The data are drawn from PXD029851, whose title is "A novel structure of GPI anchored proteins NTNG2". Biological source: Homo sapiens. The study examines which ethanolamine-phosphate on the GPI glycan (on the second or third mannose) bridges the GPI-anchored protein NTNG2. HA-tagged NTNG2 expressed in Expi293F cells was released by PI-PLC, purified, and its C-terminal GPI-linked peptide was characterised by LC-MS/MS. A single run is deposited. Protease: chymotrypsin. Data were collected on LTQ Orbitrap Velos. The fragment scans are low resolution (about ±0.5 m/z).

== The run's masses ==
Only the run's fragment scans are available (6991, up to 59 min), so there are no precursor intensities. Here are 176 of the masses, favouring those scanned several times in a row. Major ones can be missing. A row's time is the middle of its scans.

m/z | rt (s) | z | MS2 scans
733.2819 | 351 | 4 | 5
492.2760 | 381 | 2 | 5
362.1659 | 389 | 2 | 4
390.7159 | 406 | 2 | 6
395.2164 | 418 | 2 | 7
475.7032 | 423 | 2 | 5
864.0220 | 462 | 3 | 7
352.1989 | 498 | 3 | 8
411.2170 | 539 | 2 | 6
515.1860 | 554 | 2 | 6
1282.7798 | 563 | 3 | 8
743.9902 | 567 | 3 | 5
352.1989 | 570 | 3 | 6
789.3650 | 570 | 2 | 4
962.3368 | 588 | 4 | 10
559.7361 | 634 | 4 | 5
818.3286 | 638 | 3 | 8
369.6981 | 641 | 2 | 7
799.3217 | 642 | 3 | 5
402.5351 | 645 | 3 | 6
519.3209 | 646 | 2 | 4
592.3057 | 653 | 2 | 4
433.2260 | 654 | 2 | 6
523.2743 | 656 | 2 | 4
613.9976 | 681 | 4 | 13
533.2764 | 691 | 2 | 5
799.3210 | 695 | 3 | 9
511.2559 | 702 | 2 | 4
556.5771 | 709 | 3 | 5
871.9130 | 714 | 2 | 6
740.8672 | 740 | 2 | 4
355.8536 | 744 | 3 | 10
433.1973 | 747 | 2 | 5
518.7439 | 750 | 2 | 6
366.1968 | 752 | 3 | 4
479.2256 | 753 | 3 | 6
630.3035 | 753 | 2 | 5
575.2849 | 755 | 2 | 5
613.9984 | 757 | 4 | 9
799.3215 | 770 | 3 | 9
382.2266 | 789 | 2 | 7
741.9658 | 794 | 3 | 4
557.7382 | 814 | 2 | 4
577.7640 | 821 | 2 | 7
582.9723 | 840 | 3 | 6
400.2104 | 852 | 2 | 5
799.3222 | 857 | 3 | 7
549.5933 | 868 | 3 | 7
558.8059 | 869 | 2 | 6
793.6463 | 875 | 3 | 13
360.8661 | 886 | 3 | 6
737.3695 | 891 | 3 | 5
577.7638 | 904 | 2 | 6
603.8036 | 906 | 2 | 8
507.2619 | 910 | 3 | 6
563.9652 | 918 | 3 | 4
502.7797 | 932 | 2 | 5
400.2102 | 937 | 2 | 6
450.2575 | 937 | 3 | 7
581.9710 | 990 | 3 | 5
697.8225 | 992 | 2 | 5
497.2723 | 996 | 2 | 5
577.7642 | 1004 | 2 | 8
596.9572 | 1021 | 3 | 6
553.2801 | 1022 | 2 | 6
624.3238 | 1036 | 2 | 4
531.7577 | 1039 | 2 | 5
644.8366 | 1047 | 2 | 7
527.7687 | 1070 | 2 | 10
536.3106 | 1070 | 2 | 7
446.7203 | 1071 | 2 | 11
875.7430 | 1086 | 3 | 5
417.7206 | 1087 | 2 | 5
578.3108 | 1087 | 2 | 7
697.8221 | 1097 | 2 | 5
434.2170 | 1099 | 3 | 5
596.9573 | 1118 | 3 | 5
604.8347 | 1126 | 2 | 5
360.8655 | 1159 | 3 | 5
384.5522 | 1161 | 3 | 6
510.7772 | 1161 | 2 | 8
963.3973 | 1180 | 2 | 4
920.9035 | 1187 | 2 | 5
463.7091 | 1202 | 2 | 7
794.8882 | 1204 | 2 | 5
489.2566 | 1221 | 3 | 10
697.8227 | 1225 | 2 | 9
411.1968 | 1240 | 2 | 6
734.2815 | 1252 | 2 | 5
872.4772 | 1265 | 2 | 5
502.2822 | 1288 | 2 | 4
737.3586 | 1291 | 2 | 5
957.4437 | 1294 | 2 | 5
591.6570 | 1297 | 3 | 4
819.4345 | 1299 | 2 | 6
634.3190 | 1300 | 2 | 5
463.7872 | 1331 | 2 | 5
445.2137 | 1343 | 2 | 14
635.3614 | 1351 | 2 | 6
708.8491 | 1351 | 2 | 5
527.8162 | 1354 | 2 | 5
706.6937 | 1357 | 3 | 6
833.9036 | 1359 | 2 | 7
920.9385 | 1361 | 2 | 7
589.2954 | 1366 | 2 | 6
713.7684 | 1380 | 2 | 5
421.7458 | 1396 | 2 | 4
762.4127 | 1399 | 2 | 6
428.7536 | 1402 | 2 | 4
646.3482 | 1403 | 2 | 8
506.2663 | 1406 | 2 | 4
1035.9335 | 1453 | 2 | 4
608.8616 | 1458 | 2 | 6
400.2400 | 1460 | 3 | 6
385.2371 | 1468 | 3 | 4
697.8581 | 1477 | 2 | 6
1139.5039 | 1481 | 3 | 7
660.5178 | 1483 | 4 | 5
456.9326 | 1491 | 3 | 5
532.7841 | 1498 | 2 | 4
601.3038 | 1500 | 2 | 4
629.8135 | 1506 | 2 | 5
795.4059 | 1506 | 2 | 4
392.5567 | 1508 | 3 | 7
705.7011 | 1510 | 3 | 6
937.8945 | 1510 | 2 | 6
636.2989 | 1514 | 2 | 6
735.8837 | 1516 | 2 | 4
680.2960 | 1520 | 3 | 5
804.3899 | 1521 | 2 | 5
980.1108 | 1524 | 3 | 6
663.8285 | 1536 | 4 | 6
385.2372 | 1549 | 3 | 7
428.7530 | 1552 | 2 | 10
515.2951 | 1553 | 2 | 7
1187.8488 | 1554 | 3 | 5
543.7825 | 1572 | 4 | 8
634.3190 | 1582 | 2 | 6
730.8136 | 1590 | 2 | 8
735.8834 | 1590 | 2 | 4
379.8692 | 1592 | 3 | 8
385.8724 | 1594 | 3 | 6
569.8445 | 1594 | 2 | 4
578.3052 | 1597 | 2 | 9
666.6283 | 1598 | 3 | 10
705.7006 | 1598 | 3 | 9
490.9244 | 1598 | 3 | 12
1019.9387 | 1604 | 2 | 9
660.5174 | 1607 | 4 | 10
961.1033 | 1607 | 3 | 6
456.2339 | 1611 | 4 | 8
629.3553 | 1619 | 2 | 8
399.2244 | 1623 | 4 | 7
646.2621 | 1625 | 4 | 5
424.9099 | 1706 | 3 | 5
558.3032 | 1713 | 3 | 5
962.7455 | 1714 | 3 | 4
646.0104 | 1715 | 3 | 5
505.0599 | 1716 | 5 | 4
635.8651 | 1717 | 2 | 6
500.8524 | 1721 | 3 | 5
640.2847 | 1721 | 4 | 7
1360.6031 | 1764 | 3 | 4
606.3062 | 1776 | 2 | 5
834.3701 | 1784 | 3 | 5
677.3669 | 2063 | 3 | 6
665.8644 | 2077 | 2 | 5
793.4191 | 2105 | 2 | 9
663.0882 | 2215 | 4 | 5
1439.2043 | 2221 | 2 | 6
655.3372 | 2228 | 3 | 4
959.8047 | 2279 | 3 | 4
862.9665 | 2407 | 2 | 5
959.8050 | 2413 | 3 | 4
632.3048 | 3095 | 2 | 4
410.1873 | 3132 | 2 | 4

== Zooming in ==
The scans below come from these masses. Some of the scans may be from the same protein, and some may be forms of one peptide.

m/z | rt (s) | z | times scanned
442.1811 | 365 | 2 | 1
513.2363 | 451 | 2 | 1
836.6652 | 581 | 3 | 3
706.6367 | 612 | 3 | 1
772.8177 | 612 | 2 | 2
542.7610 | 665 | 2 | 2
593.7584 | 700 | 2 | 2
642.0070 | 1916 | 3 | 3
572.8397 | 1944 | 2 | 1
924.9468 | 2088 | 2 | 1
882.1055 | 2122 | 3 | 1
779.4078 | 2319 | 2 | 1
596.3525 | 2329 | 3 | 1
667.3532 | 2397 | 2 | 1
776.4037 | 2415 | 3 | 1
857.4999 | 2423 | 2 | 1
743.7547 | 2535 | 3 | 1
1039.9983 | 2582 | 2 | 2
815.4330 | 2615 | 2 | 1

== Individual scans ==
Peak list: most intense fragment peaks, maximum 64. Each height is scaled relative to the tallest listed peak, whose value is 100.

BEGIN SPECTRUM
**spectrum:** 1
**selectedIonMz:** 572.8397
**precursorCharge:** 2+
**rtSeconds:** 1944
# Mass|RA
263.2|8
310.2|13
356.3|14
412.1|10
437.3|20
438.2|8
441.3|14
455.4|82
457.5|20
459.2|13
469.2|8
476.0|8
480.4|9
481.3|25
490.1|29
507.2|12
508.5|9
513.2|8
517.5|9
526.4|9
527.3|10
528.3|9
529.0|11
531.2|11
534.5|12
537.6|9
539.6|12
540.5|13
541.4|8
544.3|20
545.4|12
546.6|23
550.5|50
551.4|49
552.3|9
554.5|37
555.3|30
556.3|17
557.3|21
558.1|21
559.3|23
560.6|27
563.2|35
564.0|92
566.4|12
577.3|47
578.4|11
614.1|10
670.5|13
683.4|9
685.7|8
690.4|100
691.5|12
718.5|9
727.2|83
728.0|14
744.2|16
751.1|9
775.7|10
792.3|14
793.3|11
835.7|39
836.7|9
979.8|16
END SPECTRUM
Possible identities: {"KNLVLPGIGSF": "99%"}
Protein: NEDD8-activating enzyme E1 regulatory subunit (NAE1, Q13564)
Ion assignments: 310.2 = y3 | 356.3 = b3 | 437.3 = b4-H2O | 455.4 = b4 | 480.4 = y5 | 550.5 = b5-H2O | 559.3 = y6-H2O | 564.0 = parent-H2O 2+ | 577.3 = y6 | 578.4 = y6 iso1 | 690.4 = y7 | 691.5 = y7 iso1 | 835.7 = b8 | 836.7 = b8 iso1 | 979.8 = b10

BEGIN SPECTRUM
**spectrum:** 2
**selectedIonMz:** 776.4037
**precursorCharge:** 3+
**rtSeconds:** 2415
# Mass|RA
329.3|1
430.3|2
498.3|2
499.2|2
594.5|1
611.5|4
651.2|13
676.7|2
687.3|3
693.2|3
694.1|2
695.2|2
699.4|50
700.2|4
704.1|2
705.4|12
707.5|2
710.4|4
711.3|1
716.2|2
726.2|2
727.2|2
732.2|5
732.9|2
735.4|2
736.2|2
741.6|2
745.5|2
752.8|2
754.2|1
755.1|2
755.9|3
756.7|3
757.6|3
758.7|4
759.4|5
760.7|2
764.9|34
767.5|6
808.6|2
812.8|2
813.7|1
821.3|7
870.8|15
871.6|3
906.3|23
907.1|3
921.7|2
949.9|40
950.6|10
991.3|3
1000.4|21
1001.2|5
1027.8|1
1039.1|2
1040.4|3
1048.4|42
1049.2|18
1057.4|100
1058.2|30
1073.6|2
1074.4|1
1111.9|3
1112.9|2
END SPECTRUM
Possible identities: {"DVNTSAVQVLIEHIGNLDRAY": "99%"}
Protein: Clathrin heavy chain 1 (CLTC, Q00610)
Ion assignments: 651.2 = y11 2+ | 687.3 = b7 | 705.4 = y19 3+ | 707.5 = y12 2+ | 870.8 = y15 2+ | 906.3 = y16 2+ | 949.9 = y17 2+ | 1000.4 = y18 2+ | 1057.4 = y19 2+

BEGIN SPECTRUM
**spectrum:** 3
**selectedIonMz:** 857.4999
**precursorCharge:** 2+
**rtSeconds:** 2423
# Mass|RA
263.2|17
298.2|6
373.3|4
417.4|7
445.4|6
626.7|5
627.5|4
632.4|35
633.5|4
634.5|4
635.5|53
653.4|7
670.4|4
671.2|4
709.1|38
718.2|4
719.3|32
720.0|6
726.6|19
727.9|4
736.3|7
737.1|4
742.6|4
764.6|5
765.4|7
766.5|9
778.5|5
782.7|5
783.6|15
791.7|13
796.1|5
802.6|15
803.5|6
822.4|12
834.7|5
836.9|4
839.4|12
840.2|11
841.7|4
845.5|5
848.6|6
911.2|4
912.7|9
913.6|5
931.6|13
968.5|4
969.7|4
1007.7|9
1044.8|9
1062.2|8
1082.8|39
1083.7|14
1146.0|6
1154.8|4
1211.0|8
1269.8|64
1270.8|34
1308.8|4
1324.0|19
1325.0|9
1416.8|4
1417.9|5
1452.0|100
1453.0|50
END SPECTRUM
Possible identities: {"ALLFPQIEGIKIQPF": "99%"}
Protein: F-box only protein 22 (FBXO22, Q8NEZ5)
Ion assignments: 263.2 = y2 | 298.2 = b3 | 373.3 = y3-H2O | 417.4 = a4 | 445.4 = b4 | 632.4 = y5 | 633.5 = y5 iso1 | 635.5 = y11 2+ | 653.4 = b6-NH3 | 670.4 = b6 | 709.1 = y12 2+ | 726.6 = b13 2+ | 766.5 = b7-NH3 | 783.6 = b7 | 802.6 = y7 | 803.5 = y7 iso1 | 822.4 = y14 2+ | 848.6 = parent-H2O 2+ | 912.7 = b8 | 931.6 = y8 | 969.7 = b9 | 1044.8 = y9 | 1082.8 = b10 | 1083.7 = b10 iso1 | 1154.8 = y10-H2O | 1269.8 = y11 | 1270.8 = y11 iso1 | 1324.0 = b12 | 1325.0 = b12 iso1 | 1416.8 = y12 | 1452.0 = b13 | 1453.0 = b13 iso1

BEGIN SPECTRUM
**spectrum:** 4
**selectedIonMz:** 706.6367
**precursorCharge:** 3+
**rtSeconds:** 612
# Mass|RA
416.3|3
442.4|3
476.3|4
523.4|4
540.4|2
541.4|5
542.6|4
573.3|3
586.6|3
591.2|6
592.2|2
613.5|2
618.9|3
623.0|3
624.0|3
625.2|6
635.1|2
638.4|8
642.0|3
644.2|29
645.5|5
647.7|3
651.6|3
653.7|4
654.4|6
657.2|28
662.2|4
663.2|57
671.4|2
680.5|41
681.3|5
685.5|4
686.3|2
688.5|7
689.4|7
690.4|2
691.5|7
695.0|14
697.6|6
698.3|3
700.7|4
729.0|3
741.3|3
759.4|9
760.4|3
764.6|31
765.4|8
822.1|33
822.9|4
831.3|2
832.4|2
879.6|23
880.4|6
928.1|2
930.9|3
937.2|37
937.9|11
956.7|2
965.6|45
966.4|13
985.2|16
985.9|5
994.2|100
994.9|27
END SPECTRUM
Possible identities: {"TGVRC[Carbamidomethyl]EQPRC[Carbamidomethyl]DPADDDGGL": "99%"}
Protein: Netrin-G2 (NTNG2, Q96CW9)
Ion assignments: 476.3 = y5 | 591.2 = y6 | 592.2 = y6 iso1 | 662.2 = y7 | 663.2 = b18 3+ | 680.5 = b11 2+ | 741.3 = y8-H2O | 759.4 = y8 | 760.4 = y8 iso1 | 764.6 = b13 2+ | 822.1 = b14 2+ | 879.6 = b15 2+ | 930.9 = y16 2+ | 937.2 = b16 2+ | 965.6 = b17 2+ | 985.2 = b18-H2O 2+ | 994.2 = b18 2+

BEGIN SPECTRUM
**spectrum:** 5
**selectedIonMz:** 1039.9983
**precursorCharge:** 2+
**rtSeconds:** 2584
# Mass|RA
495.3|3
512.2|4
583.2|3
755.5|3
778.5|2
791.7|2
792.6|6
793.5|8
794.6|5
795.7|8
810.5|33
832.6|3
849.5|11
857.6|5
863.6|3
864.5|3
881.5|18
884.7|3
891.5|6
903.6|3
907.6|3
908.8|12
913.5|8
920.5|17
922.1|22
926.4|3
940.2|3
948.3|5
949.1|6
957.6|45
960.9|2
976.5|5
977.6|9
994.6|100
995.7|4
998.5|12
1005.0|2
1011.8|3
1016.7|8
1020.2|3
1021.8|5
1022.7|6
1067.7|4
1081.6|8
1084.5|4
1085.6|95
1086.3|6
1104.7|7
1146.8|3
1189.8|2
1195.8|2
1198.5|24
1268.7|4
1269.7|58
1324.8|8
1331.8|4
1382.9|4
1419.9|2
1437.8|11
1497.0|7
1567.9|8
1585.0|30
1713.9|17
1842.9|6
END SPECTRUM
Possible identities: {"DAPDIANIAISNELFEEAF": "99%"}
Protein: Clathrin heavy chain 1 (CLTC, Q00610)
Ion assignments: 495.3 = y4 | 512.2 = b5 | 583.2 = b6 | 755.5 = y6 | 792.6 = b8-H2O | 793.5 = b8-NH3 | 794.6 = b8-NH3 iso1 | 810.5 = b8 | 863.6 = b9-H2O | 864.5 = b9-NH3 | 881.5 = b9 | 976.5 = b10-H2O | 977.6 = b10-NH3 | 994.6 = b10 | 995.7 = b10 iso1 | 998.5 = y8 | 1067.7 = y9-H2O | 1081.6 = b11 | 1085.6 = y9 | 1195.8 = b12 | 1198.5 = y10 | 1269.7 = y11 | 1324.8 = b13 | 1382.9 = y12 | 1419.9 = b14-H2O | 1437.8 = b14 | 1567.9 = y14 | 1585.0 = b15 | 1713.9 = b16 | 1842.9 = b17

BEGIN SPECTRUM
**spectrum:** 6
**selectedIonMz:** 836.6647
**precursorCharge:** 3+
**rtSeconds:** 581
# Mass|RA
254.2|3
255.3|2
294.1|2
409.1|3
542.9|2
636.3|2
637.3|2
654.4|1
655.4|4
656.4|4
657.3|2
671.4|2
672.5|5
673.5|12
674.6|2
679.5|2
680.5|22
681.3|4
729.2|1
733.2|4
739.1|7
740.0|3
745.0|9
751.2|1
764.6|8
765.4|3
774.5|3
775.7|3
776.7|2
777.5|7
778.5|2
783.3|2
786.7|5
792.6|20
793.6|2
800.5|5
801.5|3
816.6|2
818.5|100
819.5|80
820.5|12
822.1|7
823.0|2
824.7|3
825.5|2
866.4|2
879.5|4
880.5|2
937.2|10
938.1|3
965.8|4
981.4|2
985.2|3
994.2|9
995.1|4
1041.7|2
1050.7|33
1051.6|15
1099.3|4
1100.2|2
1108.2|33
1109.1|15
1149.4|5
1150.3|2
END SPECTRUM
Compared with scan 4, the neutral mass is about 390.08 Da heavier. Shared peaks include that scan's b11 2+, b13 2+, b14 2+, b15 2+, b16 2+ and b18 2+. Moved by the same mass: that scan's y8 to 1149.4 (y11 here).
Possible identities: {"TGVRC[Carbamidomethyl]EQPRC[Carbamidomethyl]DPADDDGGLDC[Carbamidomethyl]D": "99%"}
Protein: Netrin-G2 (NTNG2, Q96CW9)
Ion assignments: 294.1 = y2 | 409.1 = y3 | 636.3 = y6 | 680.5 = b11 2+ | 745.0 = y19-H2O 3+ | 764.6 = b13 2+ | 792.6 = b21 3+ | 822.1 = b14 2+ | 879.5 = b15 2+ | 937.2 = b16 2+ | 994.2 = b18 2+ | 1050.7 = b19 2+ | 1108.2 = b20 2+ | 1149.4 = y11 | 1150.3 = y11 iso1

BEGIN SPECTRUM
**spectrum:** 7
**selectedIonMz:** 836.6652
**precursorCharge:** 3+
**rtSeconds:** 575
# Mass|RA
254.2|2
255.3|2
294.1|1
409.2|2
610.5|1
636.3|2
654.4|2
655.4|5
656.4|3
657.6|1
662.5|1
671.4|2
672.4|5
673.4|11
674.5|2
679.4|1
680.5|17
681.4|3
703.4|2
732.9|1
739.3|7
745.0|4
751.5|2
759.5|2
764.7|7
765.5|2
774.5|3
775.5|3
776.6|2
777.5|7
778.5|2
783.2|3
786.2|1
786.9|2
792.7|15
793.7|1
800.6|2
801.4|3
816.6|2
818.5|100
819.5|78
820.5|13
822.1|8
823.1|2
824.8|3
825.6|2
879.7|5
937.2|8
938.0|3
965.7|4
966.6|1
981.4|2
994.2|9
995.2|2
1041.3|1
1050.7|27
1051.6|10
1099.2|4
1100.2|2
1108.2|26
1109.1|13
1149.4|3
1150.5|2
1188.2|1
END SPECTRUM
Same precursor as scan 6 and at about the same time. The peaks in common include that scan's b16 2+, b18 2+, b19 2+, b20 2+, b21 3+, y3, y6 and y11.
Possible identities: {"TGVRC[Carbamidomethyl]EQPRC[Carbamidomethyl]DPADDDGGLDC[Carbamidomethyl]D": "99%"}
Protein: Netrin-G2 (NTNG2, Q96CW9)
Ion assignments: 409.2 = y3 | 636.3 = y6 | 680.5 = b11 2+ | 764.7 = b13 2+ | 792.7 = b21 3+ | 822.1 = b14 2+ | 879.7 = b15 2+ | 937.2 = b16 2+ | 965.7 = b17 2+ | 994.2 = b18 2+ | 1050.7 = b19 2+ | 1108.2 = b20 2+ | 1149.4 = y11 | 1150.5 = y11 iso1

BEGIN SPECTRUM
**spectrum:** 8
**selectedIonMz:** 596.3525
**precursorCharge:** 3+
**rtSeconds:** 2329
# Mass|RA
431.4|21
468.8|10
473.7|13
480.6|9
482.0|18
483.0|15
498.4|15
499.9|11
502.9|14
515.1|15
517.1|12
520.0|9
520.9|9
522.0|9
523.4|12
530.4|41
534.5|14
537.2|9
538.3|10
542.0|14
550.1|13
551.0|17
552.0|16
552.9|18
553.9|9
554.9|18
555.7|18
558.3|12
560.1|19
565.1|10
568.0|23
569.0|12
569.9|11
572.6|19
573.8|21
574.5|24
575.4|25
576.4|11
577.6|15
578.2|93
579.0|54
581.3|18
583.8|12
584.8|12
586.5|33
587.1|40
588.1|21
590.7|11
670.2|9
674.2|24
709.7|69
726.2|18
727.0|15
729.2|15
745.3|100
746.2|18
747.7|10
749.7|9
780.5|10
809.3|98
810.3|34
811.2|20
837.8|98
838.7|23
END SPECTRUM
Possible identities: {"LGGAAAQEVIKIITKQF": "99%"}
Protein: NEDD8-activating enzyme E1 regulatory subunit (NAE1, Q13564)
Ion assignments: 520.0 = b11 2+ | 523.4 = y4 | 709.7 = y12 2+ | 745.3 = y13 2+ | 747.7 = b15 2+ | 809.3 = y15 2+ | 837.8 = y16 2+

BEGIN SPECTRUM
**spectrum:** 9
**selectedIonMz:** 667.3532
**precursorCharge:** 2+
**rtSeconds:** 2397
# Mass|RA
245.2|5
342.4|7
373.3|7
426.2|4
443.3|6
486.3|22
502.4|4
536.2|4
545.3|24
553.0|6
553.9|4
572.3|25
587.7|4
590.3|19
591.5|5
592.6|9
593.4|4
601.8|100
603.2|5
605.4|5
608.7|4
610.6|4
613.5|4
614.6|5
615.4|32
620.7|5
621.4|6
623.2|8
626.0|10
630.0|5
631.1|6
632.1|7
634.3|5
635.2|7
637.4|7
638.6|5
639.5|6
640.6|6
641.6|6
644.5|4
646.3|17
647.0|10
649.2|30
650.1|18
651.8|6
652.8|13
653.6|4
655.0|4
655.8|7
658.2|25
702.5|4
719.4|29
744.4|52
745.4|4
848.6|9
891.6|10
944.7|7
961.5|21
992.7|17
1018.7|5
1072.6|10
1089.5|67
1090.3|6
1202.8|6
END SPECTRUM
Possible identities: {"NNITFEELGALL": "99%"}
Protein: COP9 signalosome complex subunit 4 (COPS4, Q9BT78)
Ion assignments: 245.2 = y2 | 342.4 = b3 | 373.3 = y4 | 426.2 = b4-NH3 | 443.3 = b4 | 486.3 = y5 | 572.3 = b5-H2O | 590.3 = b5 | 615.4 = y6 | 658.2 = parent-H2O 2+ | 702.5 = b6-NH3 | 719.4 = b6 | 744.4 = y7 | 745.4 = y7 iso1 | 848.6 = b7 | 891.6 = y8 | 961.5 = b8 | 992.7 = y9 | 1072.6 = b10-NH3 | 1089.5 = b10

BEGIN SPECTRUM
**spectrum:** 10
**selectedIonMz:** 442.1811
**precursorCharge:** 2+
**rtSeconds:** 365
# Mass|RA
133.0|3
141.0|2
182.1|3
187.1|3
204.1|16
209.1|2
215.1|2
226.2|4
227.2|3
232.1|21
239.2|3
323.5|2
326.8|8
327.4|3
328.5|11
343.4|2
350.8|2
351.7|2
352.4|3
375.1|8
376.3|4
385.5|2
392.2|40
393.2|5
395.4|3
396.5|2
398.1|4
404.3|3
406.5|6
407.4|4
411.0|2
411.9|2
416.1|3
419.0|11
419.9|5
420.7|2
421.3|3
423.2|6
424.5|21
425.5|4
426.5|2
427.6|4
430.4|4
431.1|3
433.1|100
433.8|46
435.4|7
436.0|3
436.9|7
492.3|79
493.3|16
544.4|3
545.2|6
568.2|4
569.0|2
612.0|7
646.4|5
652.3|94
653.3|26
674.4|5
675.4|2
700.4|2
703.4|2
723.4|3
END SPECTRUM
Possible identities: {"C[Carbamidomethyl]AC[Carbamidomethyl]PRGY": "99%"}
Protein: Netrin-G2 (NTNG2, Q96CW9)
Ion assignments: 182.1 = y1 | 204.1 = a2 | 232.1 = b2 | 239.2 = y2 | 326.8 = y5 2+ | 375.1 = b3-NH3 | 392.2 = b3 | 393.2 = b3 iso1 | 395.4 = y3 | 433.1 = parent-H2O 2+ | 492.3 = y4 | 493.3 = y4 iso1 | 652.3 = y5 | 653.3 = y5 iso1 | 723.4 = y6

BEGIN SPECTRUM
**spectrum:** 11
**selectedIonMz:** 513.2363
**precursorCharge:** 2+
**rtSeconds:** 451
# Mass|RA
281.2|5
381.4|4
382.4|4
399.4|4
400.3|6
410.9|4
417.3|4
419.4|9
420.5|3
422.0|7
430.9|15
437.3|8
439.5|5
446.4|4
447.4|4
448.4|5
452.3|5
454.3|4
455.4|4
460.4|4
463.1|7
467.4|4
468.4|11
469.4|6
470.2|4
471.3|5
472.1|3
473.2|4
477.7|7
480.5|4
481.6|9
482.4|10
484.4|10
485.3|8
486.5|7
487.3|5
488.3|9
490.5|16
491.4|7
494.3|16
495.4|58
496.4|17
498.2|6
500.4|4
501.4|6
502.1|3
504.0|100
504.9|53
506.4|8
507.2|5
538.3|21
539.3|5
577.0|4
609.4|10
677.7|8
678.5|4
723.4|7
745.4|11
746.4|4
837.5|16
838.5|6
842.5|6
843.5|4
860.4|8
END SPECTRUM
Possible identities: {"TSNNATRDF": "99%"}
Protein: 26S proteasome non-ATPase regulatory subunit 3 (PSMD3, O43242)
Ion assignments: 281.2 = y2 | 417.3 = b4 | 419.4 = y7 2+ | 430.9 = b8 2+ | 437.3 = y3 | 471.3 = b5-NH3 | 488.3 = b5 | 504.0 = parent-H2O 2+ | 538.3 = y4 | 539.3 = y4 iso1 | 609.4 = y5 | 723.4 = y6 | 745.4 = b7 | 746.4 = b7 iso1 | 837.5 = y7 | 838.5 = y7 iso1 | 860.4 = b8

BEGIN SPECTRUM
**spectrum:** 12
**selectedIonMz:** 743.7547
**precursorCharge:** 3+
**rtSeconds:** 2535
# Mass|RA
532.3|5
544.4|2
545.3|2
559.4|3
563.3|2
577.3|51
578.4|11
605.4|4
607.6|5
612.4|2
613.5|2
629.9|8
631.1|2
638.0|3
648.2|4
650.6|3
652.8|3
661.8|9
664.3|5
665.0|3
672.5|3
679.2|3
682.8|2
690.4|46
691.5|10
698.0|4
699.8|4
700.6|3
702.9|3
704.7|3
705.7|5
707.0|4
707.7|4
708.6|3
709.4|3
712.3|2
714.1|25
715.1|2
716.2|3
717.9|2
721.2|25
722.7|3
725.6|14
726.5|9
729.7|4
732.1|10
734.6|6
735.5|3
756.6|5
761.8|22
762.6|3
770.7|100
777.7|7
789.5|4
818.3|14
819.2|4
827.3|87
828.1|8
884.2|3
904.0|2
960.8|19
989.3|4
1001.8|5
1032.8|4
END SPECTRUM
Possible identities: {"INATATGTEILKNLVLPGIGSF": "99%"}
Protein: NEDD8-activating enzyme E1 regulatory subunit (NAE1, Q13564)
Ion assignments: 577.3 = y6 | 578.4 = y6 iso1 | 629.9 = y12 2+ | 690.4 = y7 | 691.5 = y7 iso1 | 721.2 = b14 2+ | 770.7 = b15 2+ | 789.5 = y8 | 827.3 = b16 2+ | 960.8 = b19 2+

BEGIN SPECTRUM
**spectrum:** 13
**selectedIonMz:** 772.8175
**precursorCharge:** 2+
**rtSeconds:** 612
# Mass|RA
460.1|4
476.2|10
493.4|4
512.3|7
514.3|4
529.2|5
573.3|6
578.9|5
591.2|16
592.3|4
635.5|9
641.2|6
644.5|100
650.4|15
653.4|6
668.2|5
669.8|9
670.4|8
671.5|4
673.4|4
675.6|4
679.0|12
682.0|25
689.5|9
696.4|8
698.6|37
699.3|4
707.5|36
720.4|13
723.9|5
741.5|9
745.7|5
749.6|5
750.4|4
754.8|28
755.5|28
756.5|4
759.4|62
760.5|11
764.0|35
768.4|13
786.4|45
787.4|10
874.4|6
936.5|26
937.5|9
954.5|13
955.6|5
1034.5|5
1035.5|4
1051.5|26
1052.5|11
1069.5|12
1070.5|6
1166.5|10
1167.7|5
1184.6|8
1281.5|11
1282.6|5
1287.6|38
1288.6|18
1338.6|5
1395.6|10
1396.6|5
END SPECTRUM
Against scan 4, the neutral mass is about 573.27 Da lighter. The peaks in common include that scan's y5, y6 and y8. Moved by the same mass, divided by the ion's charge: scan 4's b16 2+ to 650.4 (b11 2+ here), b17 2+ to 679.0 (b12 2+ here), b18 2+ to 707.5 (b13 2+ here), y16 2+ to 644.5 (y12 2+ here).
Possible identities: {"EQPRC[Carbamidomethyl]DPADDDGGL": "99%"}
Protein: Netrin-G2 (NTNG2, Q96CW9)
Ion assignments: 476.2 = y5 | 493.4 = b4-H2O | 573.3 = y6-H2O | 591.2 = y6 | 592.3 = y6 iso1 | 635.5 = y12-H2O 2+ | 644.5 = y12 2+ | 650.4 = b11 2+ | 653.4 = b5-H2O | 679.0 = b12 2+ | 707.5 = b13 2+ | 759.4 = y8 | 760.5 = y8 iso1 | 764.0 = parent-H2O 2+ | 768.4 = b6-H2O | 786.4 = b6 | 787.4 = b6 iso1 | 874.4 = y9 | 936.5 = b8-H2O | 937.5 = b8-H2O iso1 | 954.5 = b8 | 955.6 = b8 iso1 | 1034.5 = y10 | 1051.5 = b9-H2O | 1069.5 = b9 | 1070.5 = b9 iso1 | 1166.5 = b10-H2O | 1184.6 = b10 | 1281.5 = b11-H2O | 1287.6 = y12 | 1288.6 = y12 iso1 | 1338.6 = b12-H2O | 1395.6 = b13-H2O

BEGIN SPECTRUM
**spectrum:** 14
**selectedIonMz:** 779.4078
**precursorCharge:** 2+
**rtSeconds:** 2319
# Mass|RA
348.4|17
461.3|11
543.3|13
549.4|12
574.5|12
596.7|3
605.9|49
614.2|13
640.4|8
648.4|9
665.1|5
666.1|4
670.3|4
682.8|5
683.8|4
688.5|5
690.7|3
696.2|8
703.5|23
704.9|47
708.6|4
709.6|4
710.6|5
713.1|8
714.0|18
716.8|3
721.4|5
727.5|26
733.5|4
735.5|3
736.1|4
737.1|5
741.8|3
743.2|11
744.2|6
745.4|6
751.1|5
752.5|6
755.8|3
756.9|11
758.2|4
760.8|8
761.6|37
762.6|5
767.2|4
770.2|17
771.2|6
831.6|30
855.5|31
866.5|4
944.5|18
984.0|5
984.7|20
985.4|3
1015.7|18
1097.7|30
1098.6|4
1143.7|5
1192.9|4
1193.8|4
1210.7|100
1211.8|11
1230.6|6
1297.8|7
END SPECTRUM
Possible identities: {"AQQSQALQELISEL": "99%"}
Protein: E3 ubiquitin-protein ligase TRIM21 (TRIM21, P19474)
Ion assignments: 348.4 = y3 | 461.3 = y4 | 543.3 = b5 | 574.5 = y5 | 703.5 = y6 | 727.5 = b7 | 831.6 = y7 | 855.5 = b8 | 944.5 = y8 | 984.7 = b9 | 1015.7 = y9 | 1097.7 = b10 | 1098.6 = b10 iso1 | 1143.7 = y10 | 1192.9 = b11-H2O | 1210.7 = b11 | 1211.8 = b11 iso1 | 1297.8 = b12

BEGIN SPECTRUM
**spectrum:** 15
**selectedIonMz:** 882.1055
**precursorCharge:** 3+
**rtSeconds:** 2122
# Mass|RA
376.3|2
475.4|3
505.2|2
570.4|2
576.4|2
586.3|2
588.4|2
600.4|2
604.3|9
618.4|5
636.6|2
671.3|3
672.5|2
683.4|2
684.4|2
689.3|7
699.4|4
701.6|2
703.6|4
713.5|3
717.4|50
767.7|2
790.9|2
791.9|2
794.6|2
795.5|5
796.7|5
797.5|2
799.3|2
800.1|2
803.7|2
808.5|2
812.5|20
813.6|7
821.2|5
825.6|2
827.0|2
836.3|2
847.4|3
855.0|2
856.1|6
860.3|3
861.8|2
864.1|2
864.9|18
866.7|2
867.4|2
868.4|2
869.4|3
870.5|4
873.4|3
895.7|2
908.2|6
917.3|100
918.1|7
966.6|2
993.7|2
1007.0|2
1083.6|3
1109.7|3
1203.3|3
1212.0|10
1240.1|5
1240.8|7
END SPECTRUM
Possible identities: unknown

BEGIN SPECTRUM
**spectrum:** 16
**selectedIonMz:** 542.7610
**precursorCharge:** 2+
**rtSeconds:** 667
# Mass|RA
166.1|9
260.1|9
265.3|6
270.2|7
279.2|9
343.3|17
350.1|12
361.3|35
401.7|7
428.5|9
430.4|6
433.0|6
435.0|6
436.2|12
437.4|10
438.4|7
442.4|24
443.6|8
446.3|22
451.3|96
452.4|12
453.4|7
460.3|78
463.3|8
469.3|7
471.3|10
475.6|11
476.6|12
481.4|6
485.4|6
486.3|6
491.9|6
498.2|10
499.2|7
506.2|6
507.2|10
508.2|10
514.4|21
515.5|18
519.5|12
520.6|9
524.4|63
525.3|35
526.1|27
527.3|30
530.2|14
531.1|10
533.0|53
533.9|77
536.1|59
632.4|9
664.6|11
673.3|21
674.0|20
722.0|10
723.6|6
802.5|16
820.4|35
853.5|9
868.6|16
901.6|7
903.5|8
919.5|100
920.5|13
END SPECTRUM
Possible identities: {"TDAKESSTVF": "99%"}
Protein: Elongin-B (ELOB, Q15370)
Ion assignments: 166.1 = y1 | 260.1 = a3 | 265.3 = y2 | 270.2 = b3-H2O | 460.3 = b9 2+ | 527.3 = b5-H2O | 533.9 = parent-H2O 2+ | 632.4 = b6 | 802.5 = b8-H2O | 820.4 = b8 | 868.6 = y8 | 901.6 = b9-H2O | 919.5 = b9 | 920.5 = b9 iso1

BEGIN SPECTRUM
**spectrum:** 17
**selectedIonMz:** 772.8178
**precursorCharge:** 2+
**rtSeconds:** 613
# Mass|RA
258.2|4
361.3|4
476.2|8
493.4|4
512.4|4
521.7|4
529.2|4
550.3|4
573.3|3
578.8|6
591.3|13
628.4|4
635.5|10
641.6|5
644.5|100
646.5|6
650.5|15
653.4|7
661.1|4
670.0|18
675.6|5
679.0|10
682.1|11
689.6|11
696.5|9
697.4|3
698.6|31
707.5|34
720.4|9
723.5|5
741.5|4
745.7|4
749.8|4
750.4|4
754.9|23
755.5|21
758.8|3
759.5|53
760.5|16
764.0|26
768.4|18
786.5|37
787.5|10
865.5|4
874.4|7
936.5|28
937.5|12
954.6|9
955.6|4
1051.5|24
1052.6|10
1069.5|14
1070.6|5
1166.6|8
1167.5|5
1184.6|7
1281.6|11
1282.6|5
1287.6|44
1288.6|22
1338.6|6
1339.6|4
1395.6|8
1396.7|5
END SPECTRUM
The same precursor as scan 13 and at about the same time. Recurring here: that scan's b12 2+, b13 2+, y5, y6, y8, y9, y12 and y12 2+.
Possible identities: {"EQPRC[Carbamidomethyl]DPADDDGGL": "99%"}
Protein: Netrin-G2 (NTNG2, Q96CW9)
Ion assignments: 258.2 = b2 | 361.3 = y4 | 476.2 = y5 | 493.4 = b4-H2O | 573.3 = y6-H2O | 591.3 = y6 | 635.5 = y12-H2O 2+ | 644.5 = y12 2+ | 650.5 = b11 2+ | 653.4 = b5-H2O | 679.0 = b12 2+ | 698.6 = b13-H2O 2+ | 707.5 = b13 2+ | 741.5 = y8-H2O | 759.5 = y8 | 760.5 = y8 iso1 | 764.0 = parent-H2O 2+ | 768.4 = b6-H2O | 786.5 = b6 | 787.5 = b6 iso1 | 865.5 = b7-H2O | 874.4 = y9 | 936.5 = b8-H2O | 954.6 = b8 | 955.6 = b8 iso1 | 1051.5 = b9-H2O | 1052.6 = b9-H2O iso1 | 1069.5 = b9 | 1070.6 = b9 iso1 | 1166.6 = b10-H2O | 1184.6 = b10 | 1281.6 = b11-H2O | 1287.6 = y12 | 1288.6 = y12 iso1 | 1338.6 = b12-H2O | 1395.6 = b13-H2O

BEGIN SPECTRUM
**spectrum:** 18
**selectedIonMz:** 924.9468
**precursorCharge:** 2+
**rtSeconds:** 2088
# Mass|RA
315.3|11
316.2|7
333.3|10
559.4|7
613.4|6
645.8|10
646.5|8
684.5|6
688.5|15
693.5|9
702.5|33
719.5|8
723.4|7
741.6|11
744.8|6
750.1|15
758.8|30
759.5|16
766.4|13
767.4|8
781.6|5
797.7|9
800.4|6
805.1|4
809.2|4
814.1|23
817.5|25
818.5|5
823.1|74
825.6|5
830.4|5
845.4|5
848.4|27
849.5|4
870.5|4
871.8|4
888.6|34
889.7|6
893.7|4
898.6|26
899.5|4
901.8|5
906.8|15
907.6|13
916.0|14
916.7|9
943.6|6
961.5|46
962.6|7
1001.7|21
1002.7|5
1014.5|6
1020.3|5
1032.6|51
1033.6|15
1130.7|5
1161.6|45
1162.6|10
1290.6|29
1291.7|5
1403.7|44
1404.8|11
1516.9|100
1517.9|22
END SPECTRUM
Possible identities: {"ASESKDTELAEELLQW": "99%"}
Protein: Clathrin heavy chain 1 (CLTC, Q00610)
Ion assignments: 315.3 = y2-H2O | 333.3 = y2 | 559.4 = y4 | 645.8 = b12 2+ | 688.5 = y5 | 702.5 = b13 2+ or b7-NH3 | 719.5 = b7 | 781.6 = y13 2+ | 800.4 = y6-NH3 | 817.5 = y6 | 818.5 = y6 iso1 | 823.1 = b15 2+ | 830.4 = b8-H2O | 848.4 = b8 | 849.5 = b8 iso1 | 870.5 = y7-H2O | 888.6 = y7 | 916.0 = parent-H2O 2+ | 943.6 = b9-H2O | 961.5 = b9 | 962.6 = b9 iso1 | 1001.7 = y8 | 1002.7 = y8 iso1 | 1014.5 = b10-H2O | 1032.6 = b10 | 1033.6 = b10 iso1 | 1130.7 = y9 | 1161.6 = b11 | 1162.6 = b11 iso1 | 1290.6 = b12 | 1291.7 = b12 iso1 | 1403.7 = b13 | 1404.8 = b13 iso1 | 1516.9 = b14 | 1517.9 = b14 iso1

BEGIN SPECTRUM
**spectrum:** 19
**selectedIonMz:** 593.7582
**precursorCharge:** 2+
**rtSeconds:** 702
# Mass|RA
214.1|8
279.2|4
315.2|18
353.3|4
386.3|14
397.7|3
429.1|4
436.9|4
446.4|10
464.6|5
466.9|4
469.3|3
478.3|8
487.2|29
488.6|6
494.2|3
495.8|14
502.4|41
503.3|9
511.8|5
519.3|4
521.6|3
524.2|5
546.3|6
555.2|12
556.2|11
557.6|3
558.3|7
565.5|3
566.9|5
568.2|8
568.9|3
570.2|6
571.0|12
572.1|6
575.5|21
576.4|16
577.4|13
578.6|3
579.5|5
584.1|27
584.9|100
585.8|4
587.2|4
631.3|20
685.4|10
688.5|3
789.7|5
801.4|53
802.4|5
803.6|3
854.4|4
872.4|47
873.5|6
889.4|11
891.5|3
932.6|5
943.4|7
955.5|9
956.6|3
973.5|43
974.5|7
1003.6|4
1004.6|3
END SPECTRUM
Possible identities: no confident match

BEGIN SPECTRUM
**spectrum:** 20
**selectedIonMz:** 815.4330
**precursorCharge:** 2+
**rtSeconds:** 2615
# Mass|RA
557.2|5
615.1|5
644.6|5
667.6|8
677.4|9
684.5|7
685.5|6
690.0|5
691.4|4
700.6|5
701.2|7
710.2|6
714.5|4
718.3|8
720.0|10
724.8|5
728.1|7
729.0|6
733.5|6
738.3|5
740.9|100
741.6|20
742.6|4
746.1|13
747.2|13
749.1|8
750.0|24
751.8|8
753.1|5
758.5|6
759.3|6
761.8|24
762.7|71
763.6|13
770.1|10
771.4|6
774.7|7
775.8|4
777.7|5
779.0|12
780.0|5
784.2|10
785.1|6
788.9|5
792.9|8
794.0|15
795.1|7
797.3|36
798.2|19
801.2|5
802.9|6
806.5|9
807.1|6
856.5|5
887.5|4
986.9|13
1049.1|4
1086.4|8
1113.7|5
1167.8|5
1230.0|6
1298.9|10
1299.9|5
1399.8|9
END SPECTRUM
Possible identities: {"SDVVGADVLDEVVTVL": "70%"}
Protein: Tubulin-specific chaperone D (TBCD, Q9BTW9), if the peptide is right
Ion assignments: 644.6 = b7 | 774.7 = y7 | 775.8 = y7 iso1 | 806.5 = parent-H2O 2+ | 986.9 = y9 | 1230.0 = y12 | 1298.9 = b13 | 1299.9 = b13 iso1 | 1399.8 = b14

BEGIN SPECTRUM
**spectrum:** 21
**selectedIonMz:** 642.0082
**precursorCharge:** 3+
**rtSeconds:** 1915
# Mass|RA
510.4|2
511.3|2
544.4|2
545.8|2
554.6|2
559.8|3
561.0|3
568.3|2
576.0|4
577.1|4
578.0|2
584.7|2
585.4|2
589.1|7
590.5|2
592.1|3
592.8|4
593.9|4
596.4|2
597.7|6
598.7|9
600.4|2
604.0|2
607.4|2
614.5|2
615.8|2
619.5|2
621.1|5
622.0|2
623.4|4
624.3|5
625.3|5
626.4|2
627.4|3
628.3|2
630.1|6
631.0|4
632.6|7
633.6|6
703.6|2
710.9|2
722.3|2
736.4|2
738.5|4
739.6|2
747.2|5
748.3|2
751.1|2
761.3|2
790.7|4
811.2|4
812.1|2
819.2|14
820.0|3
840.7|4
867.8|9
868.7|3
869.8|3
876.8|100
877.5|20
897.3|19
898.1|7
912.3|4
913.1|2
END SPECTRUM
Possible identities: {"TADGSSILDRAVIEHNLL": "99%"}
Protein: COP9 signalosome complex subunit 4 (COPS4, Q9BT78)
Ion assignments: 598.7 = b17 3+ | 819.2 = y15 2+ | 867.8 = y16-H2O 2+ or y16-NH3 2+ | 876.8 = y16 2+ | 897.3 = b17 2+

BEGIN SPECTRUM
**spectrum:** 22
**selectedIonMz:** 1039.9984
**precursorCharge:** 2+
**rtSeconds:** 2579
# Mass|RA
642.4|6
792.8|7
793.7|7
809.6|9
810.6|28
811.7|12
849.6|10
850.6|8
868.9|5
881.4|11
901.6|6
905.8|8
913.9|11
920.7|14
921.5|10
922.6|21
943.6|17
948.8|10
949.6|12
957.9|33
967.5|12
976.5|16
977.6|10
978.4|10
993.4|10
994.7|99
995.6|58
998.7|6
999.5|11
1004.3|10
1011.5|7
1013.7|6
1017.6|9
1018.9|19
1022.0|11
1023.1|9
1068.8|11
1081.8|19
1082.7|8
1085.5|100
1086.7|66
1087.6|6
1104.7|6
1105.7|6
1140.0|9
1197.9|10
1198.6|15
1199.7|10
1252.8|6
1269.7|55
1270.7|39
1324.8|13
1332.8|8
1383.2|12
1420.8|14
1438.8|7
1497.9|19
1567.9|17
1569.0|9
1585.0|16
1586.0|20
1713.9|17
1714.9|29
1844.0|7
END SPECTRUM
Same precursor as scan 5 and at about the same time. Shared peaks include that scan's b13, b15, b16, y8, y9, y10, y11 and y14.
Possible identities: {"DAPDIANIAISNELFEEAF": "99%"}
Protein: Clathrin heavy chain 1 (CLTC, Q00610)
Ion assignments: 642.4 = y5 | 793.7 = b8-NH3 | 810.6 = b8 | 811.7 = b8 iso1 | 881.4 = b9 | 994.7 = b10 | 995.6 = b10 iso1 | 998.7 = y8 | 1081.8 = b11 | 1082.7 = b11 iso1 | 1085.5 = y9 | 1086.7 = y9 iso1 | 1198.6 = y10 | 1199.7 = y10 iso1 | 1252.8 = y11-NH3 | 1269.7 = y11 | 1270.7 = y11 iso1 | 1324.8 = b13 | 1420.8 = b14-NH3 | 1567.9 = y14 | 1569.0 = y14 iso1 | 1585.0 = b15 | 1713.9 = b16

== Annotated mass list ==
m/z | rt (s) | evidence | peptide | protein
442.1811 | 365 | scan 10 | C[Carbamidomethyl]AC[Carbamidomethyl]PRGY | NTNG2
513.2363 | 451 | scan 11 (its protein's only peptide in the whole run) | TSNNATRDF | PSMD3 (rests on one peptide)
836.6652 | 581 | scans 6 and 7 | TGVRC[Carbamidomethyl]EQPRC[Carbamidomethyl]DPADDDGGLDC[Carbamidomethyl]D | NTNG2
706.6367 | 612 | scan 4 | TGVRC[Carbamidomethyl]EQPRC[Carbamidomethyl]DPADDDGGL | NTNG2
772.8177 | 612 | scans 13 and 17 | EQPRC[Carbamidomethyl]DPADDDGGL | NTNG2
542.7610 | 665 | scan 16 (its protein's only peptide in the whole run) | TDAKESSTVF | ELOB (rests on one peptide)
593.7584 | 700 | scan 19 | not assigned | -
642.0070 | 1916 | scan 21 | TADGSSILDRAVIEHNLL | COPS4
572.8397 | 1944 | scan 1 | KNLVLPGIGSF | NAE1
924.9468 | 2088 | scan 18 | ASESKDTELAEELLQW | CLTC
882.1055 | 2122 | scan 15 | not assigned | -
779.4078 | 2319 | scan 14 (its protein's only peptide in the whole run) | AQQSQALQELISEL | TRIM21 (rests on one peptide)
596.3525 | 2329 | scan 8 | LGGAAAQEVIKIITKQF | NAE1
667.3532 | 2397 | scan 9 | NNITFEELGALL | COPS4
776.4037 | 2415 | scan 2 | DVNTSAVQVLIEHIGNLDRAY | CLTC
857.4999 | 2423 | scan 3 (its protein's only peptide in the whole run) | ALLFPQIEGIKIQPF | FBXO22 (rests on one peptide)
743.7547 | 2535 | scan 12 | INATATGTEILKNLVLPGIGSF | NAE1
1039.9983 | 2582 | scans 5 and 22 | DAPDIANIAISNELFEEAF | CLTC
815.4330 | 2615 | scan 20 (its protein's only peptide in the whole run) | SDVVGADVLDEVVTVL (uncertain) | TBCD, if the peptide is right (rests on one peptide)

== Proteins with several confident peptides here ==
- Scans 1, 8 and 12: 3 peptides of NEDD8-activating enzyme E1 regulatory subunit (NAE1, Q13564). These scans cover residues 36-57 and 497-513 of its 534 residues.
- Scans 2, 5, 18 and 22: 3 peptides of Clathrin heavy chain 1 (CLTC, Q00610). These scans cover residues 1051-1069, 1076-1096 and 1541-1556 of its 1675 residues.
- Scans 4, 6, 7, 10, 13 and 17: 4 peptides of Netrin-G2 (NTNG2, Q96CW9). These scans cover residues 475-503 of its 530 residues.
- Scans 9 and 21: 2 peptides of COP9 signalosome complex subunit 4 (COPS4, Q9BT78). These scans cover residues 293-310 and 317-328 of its 406 residues.